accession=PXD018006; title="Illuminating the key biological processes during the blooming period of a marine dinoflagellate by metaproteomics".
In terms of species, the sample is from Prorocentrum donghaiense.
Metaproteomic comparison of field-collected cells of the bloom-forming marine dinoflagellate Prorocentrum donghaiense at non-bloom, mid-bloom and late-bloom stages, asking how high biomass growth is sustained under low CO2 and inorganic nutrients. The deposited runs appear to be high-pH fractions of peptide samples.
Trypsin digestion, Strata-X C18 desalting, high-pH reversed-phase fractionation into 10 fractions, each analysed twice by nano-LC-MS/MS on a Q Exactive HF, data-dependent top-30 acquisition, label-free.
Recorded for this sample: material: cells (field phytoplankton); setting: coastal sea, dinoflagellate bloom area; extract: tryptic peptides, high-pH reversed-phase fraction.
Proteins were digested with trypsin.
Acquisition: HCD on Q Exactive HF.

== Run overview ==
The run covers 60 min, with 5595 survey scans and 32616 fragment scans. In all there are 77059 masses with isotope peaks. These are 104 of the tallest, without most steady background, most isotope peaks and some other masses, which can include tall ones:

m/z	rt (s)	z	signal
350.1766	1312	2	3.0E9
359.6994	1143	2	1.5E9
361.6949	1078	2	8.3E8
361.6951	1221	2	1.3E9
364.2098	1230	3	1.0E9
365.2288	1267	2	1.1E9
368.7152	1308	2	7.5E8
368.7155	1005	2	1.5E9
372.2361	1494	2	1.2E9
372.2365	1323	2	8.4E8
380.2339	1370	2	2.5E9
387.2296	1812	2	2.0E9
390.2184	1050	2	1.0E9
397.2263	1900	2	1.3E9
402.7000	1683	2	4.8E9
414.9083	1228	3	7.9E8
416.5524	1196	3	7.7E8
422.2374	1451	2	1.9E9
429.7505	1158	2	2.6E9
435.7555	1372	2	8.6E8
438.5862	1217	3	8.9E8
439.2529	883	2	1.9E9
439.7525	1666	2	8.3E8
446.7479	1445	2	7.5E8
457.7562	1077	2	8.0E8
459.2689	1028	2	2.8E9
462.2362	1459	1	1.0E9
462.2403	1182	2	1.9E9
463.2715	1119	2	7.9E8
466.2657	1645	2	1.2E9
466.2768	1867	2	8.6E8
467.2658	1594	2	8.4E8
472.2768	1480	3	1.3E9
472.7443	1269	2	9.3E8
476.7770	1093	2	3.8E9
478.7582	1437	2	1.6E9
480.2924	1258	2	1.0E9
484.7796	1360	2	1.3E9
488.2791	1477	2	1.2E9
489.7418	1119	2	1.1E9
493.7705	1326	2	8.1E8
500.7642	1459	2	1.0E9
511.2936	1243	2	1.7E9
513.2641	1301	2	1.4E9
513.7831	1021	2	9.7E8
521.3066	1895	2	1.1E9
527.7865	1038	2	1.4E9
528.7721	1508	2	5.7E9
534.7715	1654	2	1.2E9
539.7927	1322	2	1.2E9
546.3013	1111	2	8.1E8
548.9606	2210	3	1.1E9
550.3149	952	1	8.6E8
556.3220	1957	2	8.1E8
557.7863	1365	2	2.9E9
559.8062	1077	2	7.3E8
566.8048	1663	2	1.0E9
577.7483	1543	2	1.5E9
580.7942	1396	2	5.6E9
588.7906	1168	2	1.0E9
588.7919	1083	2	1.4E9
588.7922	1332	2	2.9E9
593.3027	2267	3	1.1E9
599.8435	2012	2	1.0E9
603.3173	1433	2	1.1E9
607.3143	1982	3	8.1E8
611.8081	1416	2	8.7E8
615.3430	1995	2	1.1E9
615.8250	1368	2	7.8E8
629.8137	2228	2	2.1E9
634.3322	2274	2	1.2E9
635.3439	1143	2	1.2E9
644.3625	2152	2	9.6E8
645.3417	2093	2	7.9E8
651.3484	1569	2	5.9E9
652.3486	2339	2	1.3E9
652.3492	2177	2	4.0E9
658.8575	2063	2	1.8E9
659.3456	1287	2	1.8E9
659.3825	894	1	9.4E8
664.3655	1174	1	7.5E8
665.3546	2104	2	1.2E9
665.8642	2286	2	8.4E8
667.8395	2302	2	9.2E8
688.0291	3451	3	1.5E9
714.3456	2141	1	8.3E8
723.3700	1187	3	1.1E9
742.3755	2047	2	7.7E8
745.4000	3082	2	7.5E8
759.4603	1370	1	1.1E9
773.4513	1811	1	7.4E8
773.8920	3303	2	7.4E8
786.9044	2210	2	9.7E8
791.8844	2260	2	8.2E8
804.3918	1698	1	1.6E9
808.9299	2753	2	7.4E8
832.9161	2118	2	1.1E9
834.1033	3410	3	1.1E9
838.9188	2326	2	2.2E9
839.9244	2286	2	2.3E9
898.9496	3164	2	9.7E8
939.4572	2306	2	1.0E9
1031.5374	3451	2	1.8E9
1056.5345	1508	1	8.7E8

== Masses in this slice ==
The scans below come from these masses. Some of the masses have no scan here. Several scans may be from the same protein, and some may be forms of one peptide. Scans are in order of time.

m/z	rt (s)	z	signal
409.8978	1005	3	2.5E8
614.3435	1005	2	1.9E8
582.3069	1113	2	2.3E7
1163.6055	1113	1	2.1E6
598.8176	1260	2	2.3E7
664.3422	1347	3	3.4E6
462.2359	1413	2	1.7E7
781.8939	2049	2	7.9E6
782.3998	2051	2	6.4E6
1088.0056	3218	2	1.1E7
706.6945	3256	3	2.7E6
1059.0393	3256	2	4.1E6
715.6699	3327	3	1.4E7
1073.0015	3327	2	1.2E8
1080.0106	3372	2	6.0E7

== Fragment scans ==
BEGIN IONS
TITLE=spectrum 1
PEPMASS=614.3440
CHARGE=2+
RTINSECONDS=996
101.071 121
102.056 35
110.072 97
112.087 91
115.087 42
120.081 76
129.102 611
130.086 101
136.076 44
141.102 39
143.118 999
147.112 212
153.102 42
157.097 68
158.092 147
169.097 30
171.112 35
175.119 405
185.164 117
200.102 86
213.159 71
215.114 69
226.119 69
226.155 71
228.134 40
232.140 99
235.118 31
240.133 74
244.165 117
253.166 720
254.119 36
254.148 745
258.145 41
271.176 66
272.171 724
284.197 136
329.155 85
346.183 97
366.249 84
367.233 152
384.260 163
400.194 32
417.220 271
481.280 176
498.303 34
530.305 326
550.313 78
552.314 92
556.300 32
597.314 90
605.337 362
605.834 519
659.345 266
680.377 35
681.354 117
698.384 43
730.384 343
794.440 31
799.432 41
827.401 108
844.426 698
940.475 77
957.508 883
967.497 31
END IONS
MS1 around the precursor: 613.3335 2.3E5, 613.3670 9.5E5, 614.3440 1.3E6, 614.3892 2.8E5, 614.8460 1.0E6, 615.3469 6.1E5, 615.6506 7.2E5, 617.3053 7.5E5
Peak identities: 175.119 y(1) +R, 232.140 y(2) +G, 346.183 y(3) +N, 417.220 y(4) +A, 530.305 y(5) +I, 659.345 y(6) +E, 730.384 y(7) +A, 844.426 y(8) +N, 957.508 y(9) +L, 550.313 y(10)^2 +K[+14.0157], 271.176 b(2) +QK[+14.0157], 384.260 b(3) +L, 498.303 b(4) +N, 698.384 b(6) +AE, 158.092 y(1)-NH3, 215.114 y(2)-NH3, 329.155 y(3)-NH3, 400.194 y(4)-NH3, 827.401 y(8)-NH3, 940.475 y(9)-NH3, 253.166 b(2)-H2O, 254.148 b(2)-NH3, 366.249 b(3)-H2O, 367.233 b(3)-NH3, 481.280 b(4)-NH3, 552.314 b(5)-NH3, 680.377 b(6)-H2O, 681.354 b(6)-NH3, 794.440 b(7)-NH3, 101.071 a(1), 605.337 parent-H2O^2, 605.834 parent-NH3^2, 228.134 int LN, 102.056 imm(E), 112.087 imm(R-NH3)
Rank 1: QK[+14.0157]LNAEIANGR (prob. 55%); or QK[+14.0157]LNAELANGR (prob. 35%)
Protein: Uncharacterized protein (PCOR1329_LOCUS78435, A0ABN9XSB6, Prorocentrum cordatum)

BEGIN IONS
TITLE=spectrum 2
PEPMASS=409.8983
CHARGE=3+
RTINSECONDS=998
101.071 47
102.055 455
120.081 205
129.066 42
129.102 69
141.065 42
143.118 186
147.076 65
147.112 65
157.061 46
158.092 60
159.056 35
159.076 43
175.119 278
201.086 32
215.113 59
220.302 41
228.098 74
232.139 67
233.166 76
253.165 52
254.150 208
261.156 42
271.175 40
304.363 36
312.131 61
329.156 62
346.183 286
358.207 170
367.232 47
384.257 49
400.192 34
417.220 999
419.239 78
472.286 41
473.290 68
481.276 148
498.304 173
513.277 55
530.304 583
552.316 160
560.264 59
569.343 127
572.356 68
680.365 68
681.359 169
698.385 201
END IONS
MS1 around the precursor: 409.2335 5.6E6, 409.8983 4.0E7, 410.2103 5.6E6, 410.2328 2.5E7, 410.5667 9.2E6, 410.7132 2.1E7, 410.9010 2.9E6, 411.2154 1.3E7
Peak identities: 175.119 y(1) +R, 232.139 y(2) +G, 346.183 y(3) +N, 417.220 y(4) +A, 530.304 y(5) +I, 271.175 b(2) +QK[+14.0157], 384.257 b(3) +L, 498.304 b(4) +N, 569.343 b(5) +A, 698.385 b(6) +E, 158.092 y(1)-NH3, 215.113 y(2)-NH3, 329.156 y(3)-NH3, 400.192 y(4)-NH3, 513.277 y(5)-NH3, 253.165 b(2)-H2O, 254.150 b(2)-NH3, 367.232 b(3)-NH3, 481.276 b(4)-NH3, 552.316 b(5)-NH3, 680.365 b(6)-H2O, 681.359 b(6)-NH3, 101.071 a(1), 201.086 int AE, 102.055 imm(E)
Rank 1: QK[+14.0157]LNAEIANGR (prob. 55%); or QK[+14.0157]LNAELANGR (prob. 35%)
Protein: Uncharacterized protein (PCOR1329_LOCUS78435, A0ABN9XSB6, Prorocentrum cordatum)

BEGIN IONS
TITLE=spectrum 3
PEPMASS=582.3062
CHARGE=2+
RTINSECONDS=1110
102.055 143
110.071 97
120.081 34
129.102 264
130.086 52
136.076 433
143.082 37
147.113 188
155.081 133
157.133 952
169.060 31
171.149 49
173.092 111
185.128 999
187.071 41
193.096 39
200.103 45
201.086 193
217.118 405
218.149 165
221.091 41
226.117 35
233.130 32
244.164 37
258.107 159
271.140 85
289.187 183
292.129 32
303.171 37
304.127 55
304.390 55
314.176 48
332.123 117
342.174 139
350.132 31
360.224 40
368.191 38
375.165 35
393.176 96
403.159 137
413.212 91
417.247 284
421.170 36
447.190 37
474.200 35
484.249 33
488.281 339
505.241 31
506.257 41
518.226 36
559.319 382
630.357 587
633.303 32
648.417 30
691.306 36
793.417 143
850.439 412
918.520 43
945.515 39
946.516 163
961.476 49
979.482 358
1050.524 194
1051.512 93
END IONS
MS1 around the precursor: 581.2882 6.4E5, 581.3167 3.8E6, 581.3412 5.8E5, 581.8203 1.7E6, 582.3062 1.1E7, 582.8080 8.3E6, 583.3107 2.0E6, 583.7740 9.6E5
Peak identities: 147.113 y(1) +K, 218.149 y(2) +A, 289.187 y(3) +A, 360.224 y(4) +A, 417.247 y(5) +G, 488.281 y(6) +A, 559.319 y(7) +A, 630.357 y(8) +A, 793.417 y(9) +Y, 850.439 y(10) +G, 979.482 y(11) +E, 1050.524 y(12) +A, 185.128 b(2) +IA, 314.176 b(3) +E, 129.102 y(1)-H2O, 130.086 y(1)-NH3, 961.476 y(11)-H2O, 157.133 a(2), 143.082 int AA, 169.060 int EG-H2O, 173.092 int AE-CO, 187.071 int EG, 193.096 int GY-CO, 200.103 int AAG, 201.086 int AE, 221.091 int GY, 258.107 int AEG, 271.140 int AAAG, 292.129 int GYA, 332.123 int EGY-H2O, 350.132 int EGY, 421.170 int AEGY, 102.055 imm(E), 136.076 imm(Y)
Rank 1: IAEGYAAAGAAAK (prob. 99%)
Protein: Nascent polypeptide-associated complex subunit beta (PCOR1329_LOCUS74879, A0ABN9XA52, Prorocentrum cordatum)

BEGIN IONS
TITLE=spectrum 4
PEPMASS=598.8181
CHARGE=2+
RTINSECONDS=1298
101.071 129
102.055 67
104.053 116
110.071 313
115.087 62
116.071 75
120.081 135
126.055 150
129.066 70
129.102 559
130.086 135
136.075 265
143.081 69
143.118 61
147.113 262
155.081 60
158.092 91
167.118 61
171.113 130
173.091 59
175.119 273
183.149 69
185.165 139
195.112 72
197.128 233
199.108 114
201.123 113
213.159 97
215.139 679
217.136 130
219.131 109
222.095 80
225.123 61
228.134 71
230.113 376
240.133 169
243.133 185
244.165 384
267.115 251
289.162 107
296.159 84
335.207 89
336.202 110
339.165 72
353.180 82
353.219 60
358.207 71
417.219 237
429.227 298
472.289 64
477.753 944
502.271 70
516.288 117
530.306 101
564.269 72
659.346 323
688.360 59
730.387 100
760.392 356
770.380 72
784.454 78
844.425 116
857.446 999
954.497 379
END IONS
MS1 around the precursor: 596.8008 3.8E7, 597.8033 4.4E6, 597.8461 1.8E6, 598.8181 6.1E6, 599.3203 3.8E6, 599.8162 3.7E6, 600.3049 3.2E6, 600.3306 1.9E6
Peak identities: 175.119 y(1) +R, 417.219 y(4) +ANG, 530.306 y(5) +I, 659.346 y(6) +E, 730.387 y(7) +A, 844.425 y(8) +N, 240.133 b(2) +[-17.0265]-QK, 353.219 b(3) +L, 158.092 y(1)-NH3, 335.207 b(3)-H2O, 101.071 imm(Q), 102.055 imm(E)
Rank 1: [-17.0265]-QKLNAEIANGR (prob. 50%); or [-17.0265]-QKLNAELANGR (prob. 40%)
Protein: Uncharacterized protein (PCOR1329_LOCUS78435, A0ABN9XSB6, Prorocentrum cordatum)

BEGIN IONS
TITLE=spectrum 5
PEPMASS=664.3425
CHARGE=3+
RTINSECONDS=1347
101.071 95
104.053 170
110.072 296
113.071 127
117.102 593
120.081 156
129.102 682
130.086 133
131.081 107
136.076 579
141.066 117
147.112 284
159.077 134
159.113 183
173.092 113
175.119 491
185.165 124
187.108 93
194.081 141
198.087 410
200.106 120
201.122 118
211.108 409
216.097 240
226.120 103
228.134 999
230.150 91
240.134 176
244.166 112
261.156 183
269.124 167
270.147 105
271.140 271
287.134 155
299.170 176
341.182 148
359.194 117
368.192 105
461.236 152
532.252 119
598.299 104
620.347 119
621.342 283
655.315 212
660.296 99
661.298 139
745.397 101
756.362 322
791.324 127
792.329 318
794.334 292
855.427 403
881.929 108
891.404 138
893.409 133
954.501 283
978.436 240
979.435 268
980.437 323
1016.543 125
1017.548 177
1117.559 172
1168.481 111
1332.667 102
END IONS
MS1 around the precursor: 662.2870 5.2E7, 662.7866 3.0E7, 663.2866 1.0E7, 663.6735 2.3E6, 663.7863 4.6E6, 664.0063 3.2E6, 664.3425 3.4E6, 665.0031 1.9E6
Peak identities: 147.112 y(1) +K, 261.156 y(2) +N, 131.081 y(2)^2, 461.236 y(4) +AE, 598.299 y(5) +H, 655.315 y(6) +G, 756.362 y(7) +T, 855.427 y(8) +V, 954.501 y(9) +V, 1117.559 y(10) +Y, 1332.667 y(12) +NT, 228.134 b(2) +VQ, 299.170 b(3) +A, 129.102 y(1)-H2O, 130.086 y(1)-NH3, 211.108 b(2)-NH3, 368.192 b(4)-H2O, 269.124 int QAS-H2O, 287.134 int QAS, 359.194 int ASVT, 101.071 imm(Q), 110.072 imm(H), 136.076 imm(Y)
Rank 1: VQASVTANTYVVTGHAENK isolated at M+2 (prob. 98%)
Protein: Nascent polypeptide-associated complex subunit beta (PCOR1329_LOCUS74879, A0ABN9XA52, Prorocentrum cordatum)

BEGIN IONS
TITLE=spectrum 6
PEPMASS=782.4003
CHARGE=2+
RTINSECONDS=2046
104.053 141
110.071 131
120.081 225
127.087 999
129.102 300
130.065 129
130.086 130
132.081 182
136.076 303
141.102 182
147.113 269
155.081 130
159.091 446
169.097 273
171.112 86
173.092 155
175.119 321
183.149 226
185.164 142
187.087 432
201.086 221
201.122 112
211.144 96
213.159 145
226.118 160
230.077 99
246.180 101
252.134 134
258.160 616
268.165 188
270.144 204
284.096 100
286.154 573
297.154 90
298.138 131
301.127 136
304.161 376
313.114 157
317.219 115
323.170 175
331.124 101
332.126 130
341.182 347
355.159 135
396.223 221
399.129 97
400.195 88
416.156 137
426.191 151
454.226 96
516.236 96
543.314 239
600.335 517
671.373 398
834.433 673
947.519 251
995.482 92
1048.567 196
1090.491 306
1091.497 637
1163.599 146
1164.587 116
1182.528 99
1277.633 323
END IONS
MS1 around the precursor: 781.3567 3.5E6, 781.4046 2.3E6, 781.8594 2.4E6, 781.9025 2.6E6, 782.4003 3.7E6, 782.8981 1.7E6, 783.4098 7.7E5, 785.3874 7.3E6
Peak identities: 147.113 y(1) +K, 246.180 y(2) +V, 317.219 y(3) +A, 543.314 y(5) +PE, 600.335 y(6) +G, 671.373 y(7) +A, 834.433 y(8) +Y, 947.519 y(9) +I, 1048.567 y(10) +T, 1163.599 y(11) +D, 1277.633 y(12) +N, 286.154 b(2) +VW, 400.195 b(3) +N, 129.102 y(1)-H2O, 130.086 y(1)-NH3, 258.160 a(2), 226.118 int AGP, 298.138 int PEA, 313.114 int NDT-H2O, 331.124 int NDT, 355.159 int AGPE, 416.156 int WND, 136.076 imm(Y), 159.091 imm(W)
Rank 1: VWNDTIYAGPEAVK isolated at M+1 (prob. 99%)
Protein: NADP-dependent oxidoreductase domain-containing protein (PCOR1329_LOCUS65987, A0ABN9WC77, Prorocentrum cordatum)

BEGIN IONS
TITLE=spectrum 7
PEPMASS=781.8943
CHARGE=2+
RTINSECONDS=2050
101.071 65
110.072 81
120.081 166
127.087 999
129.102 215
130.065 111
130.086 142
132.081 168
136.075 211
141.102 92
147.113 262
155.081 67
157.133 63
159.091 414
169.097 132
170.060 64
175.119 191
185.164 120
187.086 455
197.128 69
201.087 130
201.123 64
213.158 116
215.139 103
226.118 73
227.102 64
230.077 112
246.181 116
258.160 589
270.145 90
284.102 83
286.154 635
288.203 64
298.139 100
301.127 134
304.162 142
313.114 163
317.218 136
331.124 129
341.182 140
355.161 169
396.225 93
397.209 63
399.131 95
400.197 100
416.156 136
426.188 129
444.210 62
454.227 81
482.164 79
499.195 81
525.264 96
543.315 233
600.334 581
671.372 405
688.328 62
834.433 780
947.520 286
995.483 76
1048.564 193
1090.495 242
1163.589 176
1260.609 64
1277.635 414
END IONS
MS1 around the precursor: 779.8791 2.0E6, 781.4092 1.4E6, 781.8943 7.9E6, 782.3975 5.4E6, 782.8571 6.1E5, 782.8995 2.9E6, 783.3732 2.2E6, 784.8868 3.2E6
Peak identities: 147.113 y(1) +K, 246.181 y(2) +V, 317.218 y(3) +A, 543.315 y(5) +PE, 600.334 y(6) +G, 671.372 y(7) +A, 834.433 y(8) +Y, 947.520 y(9) +I, 1048.564 y(10) +T, 1163.589 y(11) +D, 1277.635 y(12) +N, 286.154 b(2) +VW, 400.197 b(3) +N, 129.102 y(1)-H2O, 130.086 y(1)-NH3, 1260.609 y(12)-NH3, 258.160 a(2), 127.087 int GP-CO, 155.081 int GP, 197.128 int TI-H2O, 201.087 int EA, 215.139 int TI, 226.118 int AGP, 227.102 int PE, 230.077 int ND, 298.139 int PEA, 301.127 int WN, 313.114 int NDT-H2O, 331.124 int NDT, 355.161 int AGPE, 397.209 int PEAV, 416.156 int WND, 444.210 int NDTI, 136.075 imm(Y), 159.091 imm(W)
Rank 1: VWNDTIYAGPEAVK (prob. 99%)
Protein: NADP-dependent oxidoreductase domain-containing protein (PCOR1329_LOCUS65987, A0ABN9WC77, Prorocentrum cordatum)

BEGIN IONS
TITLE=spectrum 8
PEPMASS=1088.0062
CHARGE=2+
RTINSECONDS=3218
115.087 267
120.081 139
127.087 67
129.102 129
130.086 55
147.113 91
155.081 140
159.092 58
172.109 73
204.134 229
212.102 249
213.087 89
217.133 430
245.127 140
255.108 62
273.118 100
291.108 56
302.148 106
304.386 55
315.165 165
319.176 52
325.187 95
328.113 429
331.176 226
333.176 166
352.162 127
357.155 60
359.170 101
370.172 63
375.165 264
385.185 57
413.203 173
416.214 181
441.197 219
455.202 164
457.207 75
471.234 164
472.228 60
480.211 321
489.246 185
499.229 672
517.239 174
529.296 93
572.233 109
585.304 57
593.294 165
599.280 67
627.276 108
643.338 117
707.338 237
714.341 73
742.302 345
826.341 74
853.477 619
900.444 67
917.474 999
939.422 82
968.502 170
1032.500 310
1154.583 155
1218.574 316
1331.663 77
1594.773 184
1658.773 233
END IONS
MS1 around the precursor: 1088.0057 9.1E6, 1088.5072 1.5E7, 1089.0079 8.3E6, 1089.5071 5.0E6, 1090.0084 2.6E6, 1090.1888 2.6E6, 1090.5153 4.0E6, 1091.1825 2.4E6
Peak identities: none
Rank 1: unidentified

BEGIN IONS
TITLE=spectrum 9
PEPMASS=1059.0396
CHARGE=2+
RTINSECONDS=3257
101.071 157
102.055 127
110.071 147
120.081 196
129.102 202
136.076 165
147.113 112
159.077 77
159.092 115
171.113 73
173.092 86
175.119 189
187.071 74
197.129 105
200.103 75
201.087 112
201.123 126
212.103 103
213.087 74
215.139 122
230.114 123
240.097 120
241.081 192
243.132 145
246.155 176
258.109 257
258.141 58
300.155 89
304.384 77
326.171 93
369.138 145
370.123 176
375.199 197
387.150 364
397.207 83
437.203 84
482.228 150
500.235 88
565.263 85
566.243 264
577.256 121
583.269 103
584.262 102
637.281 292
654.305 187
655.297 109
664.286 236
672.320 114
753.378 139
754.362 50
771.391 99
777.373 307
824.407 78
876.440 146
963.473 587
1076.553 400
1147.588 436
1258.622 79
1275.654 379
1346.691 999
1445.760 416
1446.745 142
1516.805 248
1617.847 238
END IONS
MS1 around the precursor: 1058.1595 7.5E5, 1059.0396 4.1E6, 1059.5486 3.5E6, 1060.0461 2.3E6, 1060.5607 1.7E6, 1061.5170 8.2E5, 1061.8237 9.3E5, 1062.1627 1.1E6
Peak identities: 175.119 y(1) +R, 246.155 y(2) +A, 375.199 y(3) +E, 577.256 y(5) +SD, 664.286 y(6) +S, 777.373 y(7) +L, 876.440 y(8) +V, 963.473 y(9) +S, 1076.553 y(10) +I, 1147.588 y(11) +A, 1275.654 y(12) +Q, 1346.691 y(13) +A, 1445.760 y(14) +V, 1516.805 y(15) +A, 1617.847 y(16) +T, 258.109 b(2) +QE, 387.150 b(3) +E, 500.235 b(4) +L, 672.320 b(6) +TA, 771.391 b(7) +V, 1258.622 y(12)-NH3, 240.097 b(2)-H2O, 241.081 b(2)-NH3, 369.138 b(3)-H2O, 370.123 b(3)-NH3, 482.228 b(4)-H2O, 583.269 b(5)-H2O, 584.262 b(5)-NH3, 654.305 b(6)-H2O, 655.297 b(6)-NH3, 753.378 b(7)-H2O, 754.362 b(7)-NH3, 824.407 b(8)-H2O, 101.071 a(1), 230.114 a(2), 171.113 int AV, 173.092 int TA, 197.129 int LT-H2O, 200.103 int AQ, 201.087 int EA, 201.123 int IS, 215.139 int LT, 243.132 int EL, 102.055 imm(E)
Rank 1: QEELTAVAQAISVLSSDEAR (prob. 99%)
Protein: Uncharacterized protein (PCOR1329_LOCUS20420, A0ABN9RIZ0, Prorocentrum cordatum)

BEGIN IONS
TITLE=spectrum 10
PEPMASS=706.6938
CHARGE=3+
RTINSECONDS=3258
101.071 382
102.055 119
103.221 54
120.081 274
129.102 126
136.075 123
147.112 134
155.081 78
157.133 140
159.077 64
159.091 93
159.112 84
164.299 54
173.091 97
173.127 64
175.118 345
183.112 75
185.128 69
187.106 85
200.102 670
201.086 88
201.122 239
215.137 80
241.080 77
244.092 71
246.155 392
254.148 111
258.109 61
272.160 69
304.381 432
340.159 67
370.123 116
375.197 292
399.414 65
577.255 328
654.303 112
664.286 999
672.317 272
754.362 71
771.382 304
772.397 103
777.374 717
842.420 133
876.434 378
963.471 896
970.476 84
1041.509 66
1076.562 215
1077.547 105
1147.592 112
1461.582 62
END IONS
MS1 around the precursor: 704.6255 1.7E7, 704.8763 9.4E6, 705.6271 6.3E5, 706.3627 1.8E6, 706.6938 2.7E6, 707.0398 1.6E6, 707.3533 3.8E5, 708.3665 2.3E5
Peak identities: 175.118 y(1) +R, 246.155 y(2) +A, 375.197 y(3) +E, 577.255 y(5) +SD, 664.286 y(6) +S, 777.374 y(7) +L, 876.434 y(8) +V, 963.471 y(9) +S, 1076.562 y(10) +I, 1147.592 y(11) +A, 258.109 b(2) +QE, 672.317 b(6), 771.382 b(7) +V, 842.420 b(8) +A, 970.476 b(9) +Q, 1041.509 b(10) +A, 241.080 b(2)-NH3, 370.123 b(3)-NH3, 654.303 b(6)-H2O, 754.362 b(7)-NH3, 101.071 a(1), 155.081 int TA-H2O, 157.133 int AI-CO, 159.112 int SV-CO, 173.091 int TA, 173.127 int IS-CO, 183.112 int IS-H2O, 185.128 int AI, 187.106 int SV, 200.102 int AQ, 201.086 int EA, 201.122 int IS, 215.137 int LT, 254.148 int TAV-H2O, 272.160 int TAV, 102.055 imm(E)
Rank 1: QEELTAVAQAISVLSSDEAR isolated at M+1 (prob. 99%)
Protein: Uncharacterized protein (PCOR1329_LOCUS20420, A0ABN9RIZ0, Prorocentrum cordatum)

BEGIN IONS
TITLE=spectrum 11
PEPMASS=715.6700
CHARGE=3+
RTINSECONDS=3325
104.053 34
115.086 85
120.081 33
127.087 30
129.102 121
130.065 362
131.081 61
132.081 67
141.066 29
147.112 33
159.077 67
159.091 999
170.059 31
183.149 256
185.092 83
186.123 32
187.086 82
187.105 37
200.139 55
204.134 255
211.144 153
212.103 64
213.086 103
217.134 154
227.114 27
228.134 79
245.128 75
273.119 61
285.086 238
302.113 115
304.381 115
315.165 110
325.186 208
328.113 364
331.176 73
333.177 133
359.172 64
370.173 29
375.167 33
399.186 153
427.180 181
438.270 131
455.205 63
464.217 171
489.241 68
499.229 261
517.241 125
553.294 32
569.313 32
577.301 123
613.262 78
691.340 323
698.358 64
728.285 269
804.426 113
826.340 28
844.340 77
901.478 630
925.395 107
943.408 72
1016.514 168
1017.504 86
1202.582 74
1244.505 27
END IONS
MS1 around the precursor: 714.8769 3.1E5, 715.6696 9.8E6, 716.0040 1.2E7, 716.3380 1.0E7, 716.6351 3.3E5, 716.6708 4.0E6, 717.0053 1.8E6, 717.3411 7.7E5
Peak identities: 147.112 y(1) +K, 204.134 y(2) +G, 333.177 y(3) +E, 464.217 y(4) +M, 577.301 y(5) +L, 691.340 y(6) +N, 804.426 y(7) +L, 901.478 y(8) +P, 1016.514 y(9) +D, 1202.582 y(10) +W, 159.077 b(2) +GT, 273.119 b(4) +GG, 370.173 b(5) +P, 517.241 b(6) +F, 844.340 b(9) +PDD, 943.408 b(10) +V, 1244.505 b(12) +WD, 129.102 y(1)-H2O, 186.123 y(2)-H2O, 187.105 y(2)-NH3, 315.165 y(3)-H2O, 141.066 b(2)-H2O, 499.229 b(6)-H2O, 826.340 b(9)-H2O, 925.395 b(10)-H2O, 131.081 a(2), 489.241 a(6), 183.149 int PL-CO, 185.092 int PD-CO, 200.139 int LN-CO, 211.144 int PL, 212.103 int GGP, 213.086 int PD, 217.134 int PF-CO, 228.134 int LN, 245.128 int PF, 302.113 int WD, 325.186 int PLN, 328.113 int PDD, 359.172 int NLM, 427.180 int PDDV, 438.270 int PLNL, 569.313 int PLNLM, 613.262 int PDDVW, 698.358 int PLNLME, 728.285 int PDDVWD, 104.053 imm(M), 120.081 imm(F), 159.091 imm(W)
Rank 1: GTGGPFPDDVWDPLNLMEGK (prob. 99%)
Protein: Uncharacterized protein (PCOR1329_LOCUS78435, A0ABN9XSB6, Prorocentrum cordatum)

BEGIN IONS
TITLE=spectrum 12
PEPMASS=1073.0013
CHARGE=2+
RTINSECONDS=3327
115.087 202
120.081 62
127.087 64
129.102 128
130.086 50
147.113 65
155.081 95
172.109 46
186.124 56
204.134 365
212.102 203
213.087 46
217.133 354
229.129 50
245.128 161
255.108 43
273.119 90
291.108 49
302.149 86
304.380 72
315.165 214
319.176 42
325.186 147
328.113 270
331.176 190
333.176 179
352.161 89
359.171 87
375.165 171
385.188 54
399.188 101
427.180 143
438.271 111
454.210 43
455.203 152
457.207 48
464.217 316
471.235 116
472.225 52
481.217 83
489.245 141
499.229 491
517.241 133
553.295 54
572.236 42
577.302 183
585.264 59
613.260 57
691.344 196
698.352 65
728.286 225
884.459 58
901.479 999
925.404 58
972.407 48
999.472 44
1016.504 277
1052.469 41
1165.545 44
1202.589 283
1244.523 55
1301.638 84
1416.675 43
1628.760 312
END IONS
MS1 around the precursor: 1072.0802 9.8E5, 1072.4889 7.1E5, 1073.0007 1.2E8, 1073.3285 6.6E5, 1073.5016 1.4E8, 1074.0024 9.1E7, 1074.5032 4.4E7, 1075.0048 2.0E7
The same neutral mass as scan 11, at another charge and at about the same time. The peaks in common include that scan's y(2), y(3), y(4), y(5), y(6), y(8), y(9) and y(10).
Peak identities: 147.113 y(1) +K, 204.134 y(2) +G, 333.176 y(3) +E, 464.217 y(4) +M, 577.302 y(5) +L, 691.344 y(6) +N, 901.479 y(8) +PL, 1016.504 y(9) +D, 1202.589 y(10) +W, 1301.638 y(11) +V, 1416.675 y(12) +D, 1628.760 y(14) +PD, 273.119 b(4), 517.241 b(6) +PF, 1244.523 b(12), 129.102 y(1)-H2O, 130.086 y(1)-NH3, 186.124 y(2)-H2O, 315.165 y(3)-H2O, 884.459 y(8)-NH3, 999.472 y(9)-NH3, 255.108 b(4)-H2O, 352.161 b(5)-H2O, 499.229 b(6)-H2O, 925.404 b(10)-H2O, 489.245 a(6), 127.087 int GP-CO, 155.081 int GP, 212.102 int GGP, 213.087 int PD, 217.133 int PF-CO, 245.128 int PF, 302.149 int GPF, 325.186 int PLN, 328.113 int PDD, 359.171 int NLM, 427.180 int PDDV, 438.271 int PLNL, 457.207 int PFPD, 572.236 int PFPDD, 613.260 int PDDVW, 698.352 int PLNLME, 728.286 int PDDVWD, 120.081 imm(F)
Rank 1: GTGGPFPDDVWDPLNLMEGK (prob. 99%)
Protein: Uncharacterized protein (PCOR1329_LOCUS78435, A0ABN9XSB6, Prorocentrum cordatum)

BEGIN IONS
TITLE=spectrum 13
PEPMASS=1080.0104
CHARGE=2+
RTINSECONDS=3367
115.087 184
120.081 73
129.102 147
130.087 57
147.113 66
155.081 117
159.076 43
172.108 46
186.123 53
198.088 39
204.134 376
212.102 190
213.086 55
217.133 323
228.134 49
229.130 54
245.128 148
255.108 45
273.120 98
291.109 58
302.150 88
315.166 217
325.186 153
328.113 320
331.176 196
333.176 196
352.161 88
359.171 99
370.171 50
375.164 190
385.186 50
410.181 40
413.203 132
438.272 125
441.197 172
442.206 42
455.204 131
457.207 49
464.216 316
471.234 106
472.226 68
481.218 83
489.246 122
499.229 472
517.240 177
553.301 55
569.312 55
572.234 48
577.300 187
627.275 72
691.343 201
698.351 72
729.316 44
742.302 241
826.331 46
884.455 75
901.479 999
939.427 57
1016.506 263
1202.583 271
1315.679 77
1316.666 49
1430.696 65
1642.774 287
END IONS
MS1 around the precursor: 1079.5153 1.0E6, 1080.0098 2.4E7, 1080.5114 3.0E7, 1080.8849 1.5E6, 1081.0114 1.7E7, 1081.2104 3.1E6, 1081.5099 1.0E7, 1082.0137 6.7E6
Peak identities: none
Rank 1: unknown

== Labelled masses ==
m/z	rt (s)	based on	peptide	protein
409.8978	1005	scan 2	QK[+14.0157]LNAEIANGR (I or L uncertain)	Uncharacterized protein (A0ABN9XSB6)
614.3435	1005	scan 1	QK[+14.0157]LNAEIANGR (I or L uncertain)	Uncharacterized protein (A0ABN9XSB6)
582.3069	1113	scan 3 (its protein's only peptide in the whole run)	IAEGYAAAGAAAK	Nascent polypeptide-associated complex subunit beta (A0ABN9XA52) (rests on one peptide)
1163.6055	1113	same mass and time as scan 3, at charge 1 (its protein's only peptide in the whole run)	IAEGYAAAGAAAK	Nascent polypeptide-associated complex subunit beta (A0ABN9XA52) (rests on one peptide)
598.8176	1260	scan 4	[-17.0265]-QKLNAEIANGR (I or L uncertain)	Uncharacterized protein (A0ABN9XSB6)
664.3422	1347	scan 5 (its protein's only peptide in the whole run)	VQASVTANTYVVTGHAENK isolated at M+2	Nascent polypeptide-associated complex subunit beta (A0ABN9XA52) (rests on one peptide)
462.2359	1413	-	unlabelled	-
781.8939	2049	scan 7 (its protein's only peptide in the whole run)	VWNDTIYAGPEAVK	NADP-dependent oxidoreductase domain-containing protein (A0ABN9WC77) (rests on one peptide)
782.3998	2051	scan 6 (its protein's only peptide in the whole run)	VWNDTIYAGPEAVK isolated at M+1	NADP-dependent oxidoreductase domain-containing protein (A0ABN9WC77) (rests on one peptide)
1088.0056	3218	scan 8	unlabelled	-
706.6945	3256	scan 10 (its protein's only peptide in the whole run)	QEELTAVAQAISVLSSDEAR isolated at M+1	Uncharacterized protein (A0ABN9RIZ0) (rests on one peptide)
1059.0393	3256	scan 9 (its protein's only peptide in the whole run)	QEELTAVAQAISVLSSDEAR	Uncharacterized protein (A0ABN9RIZ0) (rests on one peptide)
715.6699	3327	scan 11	GTGGPFPDDVWDPLNLMEGK	Uncharacterized protein (A0ABN9XSB6)
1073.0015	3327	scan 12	GTGGPFPDDVWDPLNLMEGK	Uncharacterized protein (A0ABN9XSB6)
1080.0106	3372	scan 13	unlabelled	-

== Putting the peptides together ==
- Scans 1, 2, 4, 11 and 12: 2 peptides of Uncharacterized protein (PCOR1329_LOCUS78435, A0ABN9XSB6, Prorocentrum cordatum). These scans cover residues 201-211 and 296-315 of its 506 residues.
- Scans 3 and 5: 2 peptides of Nascent polypeptide-associated complex subunit beta (PCOR1329_LOCUS74879, A0ABN9XA52, Prorocentrum cordatum). These scans cover residues 93-111 and 135-147 of its 170 residues.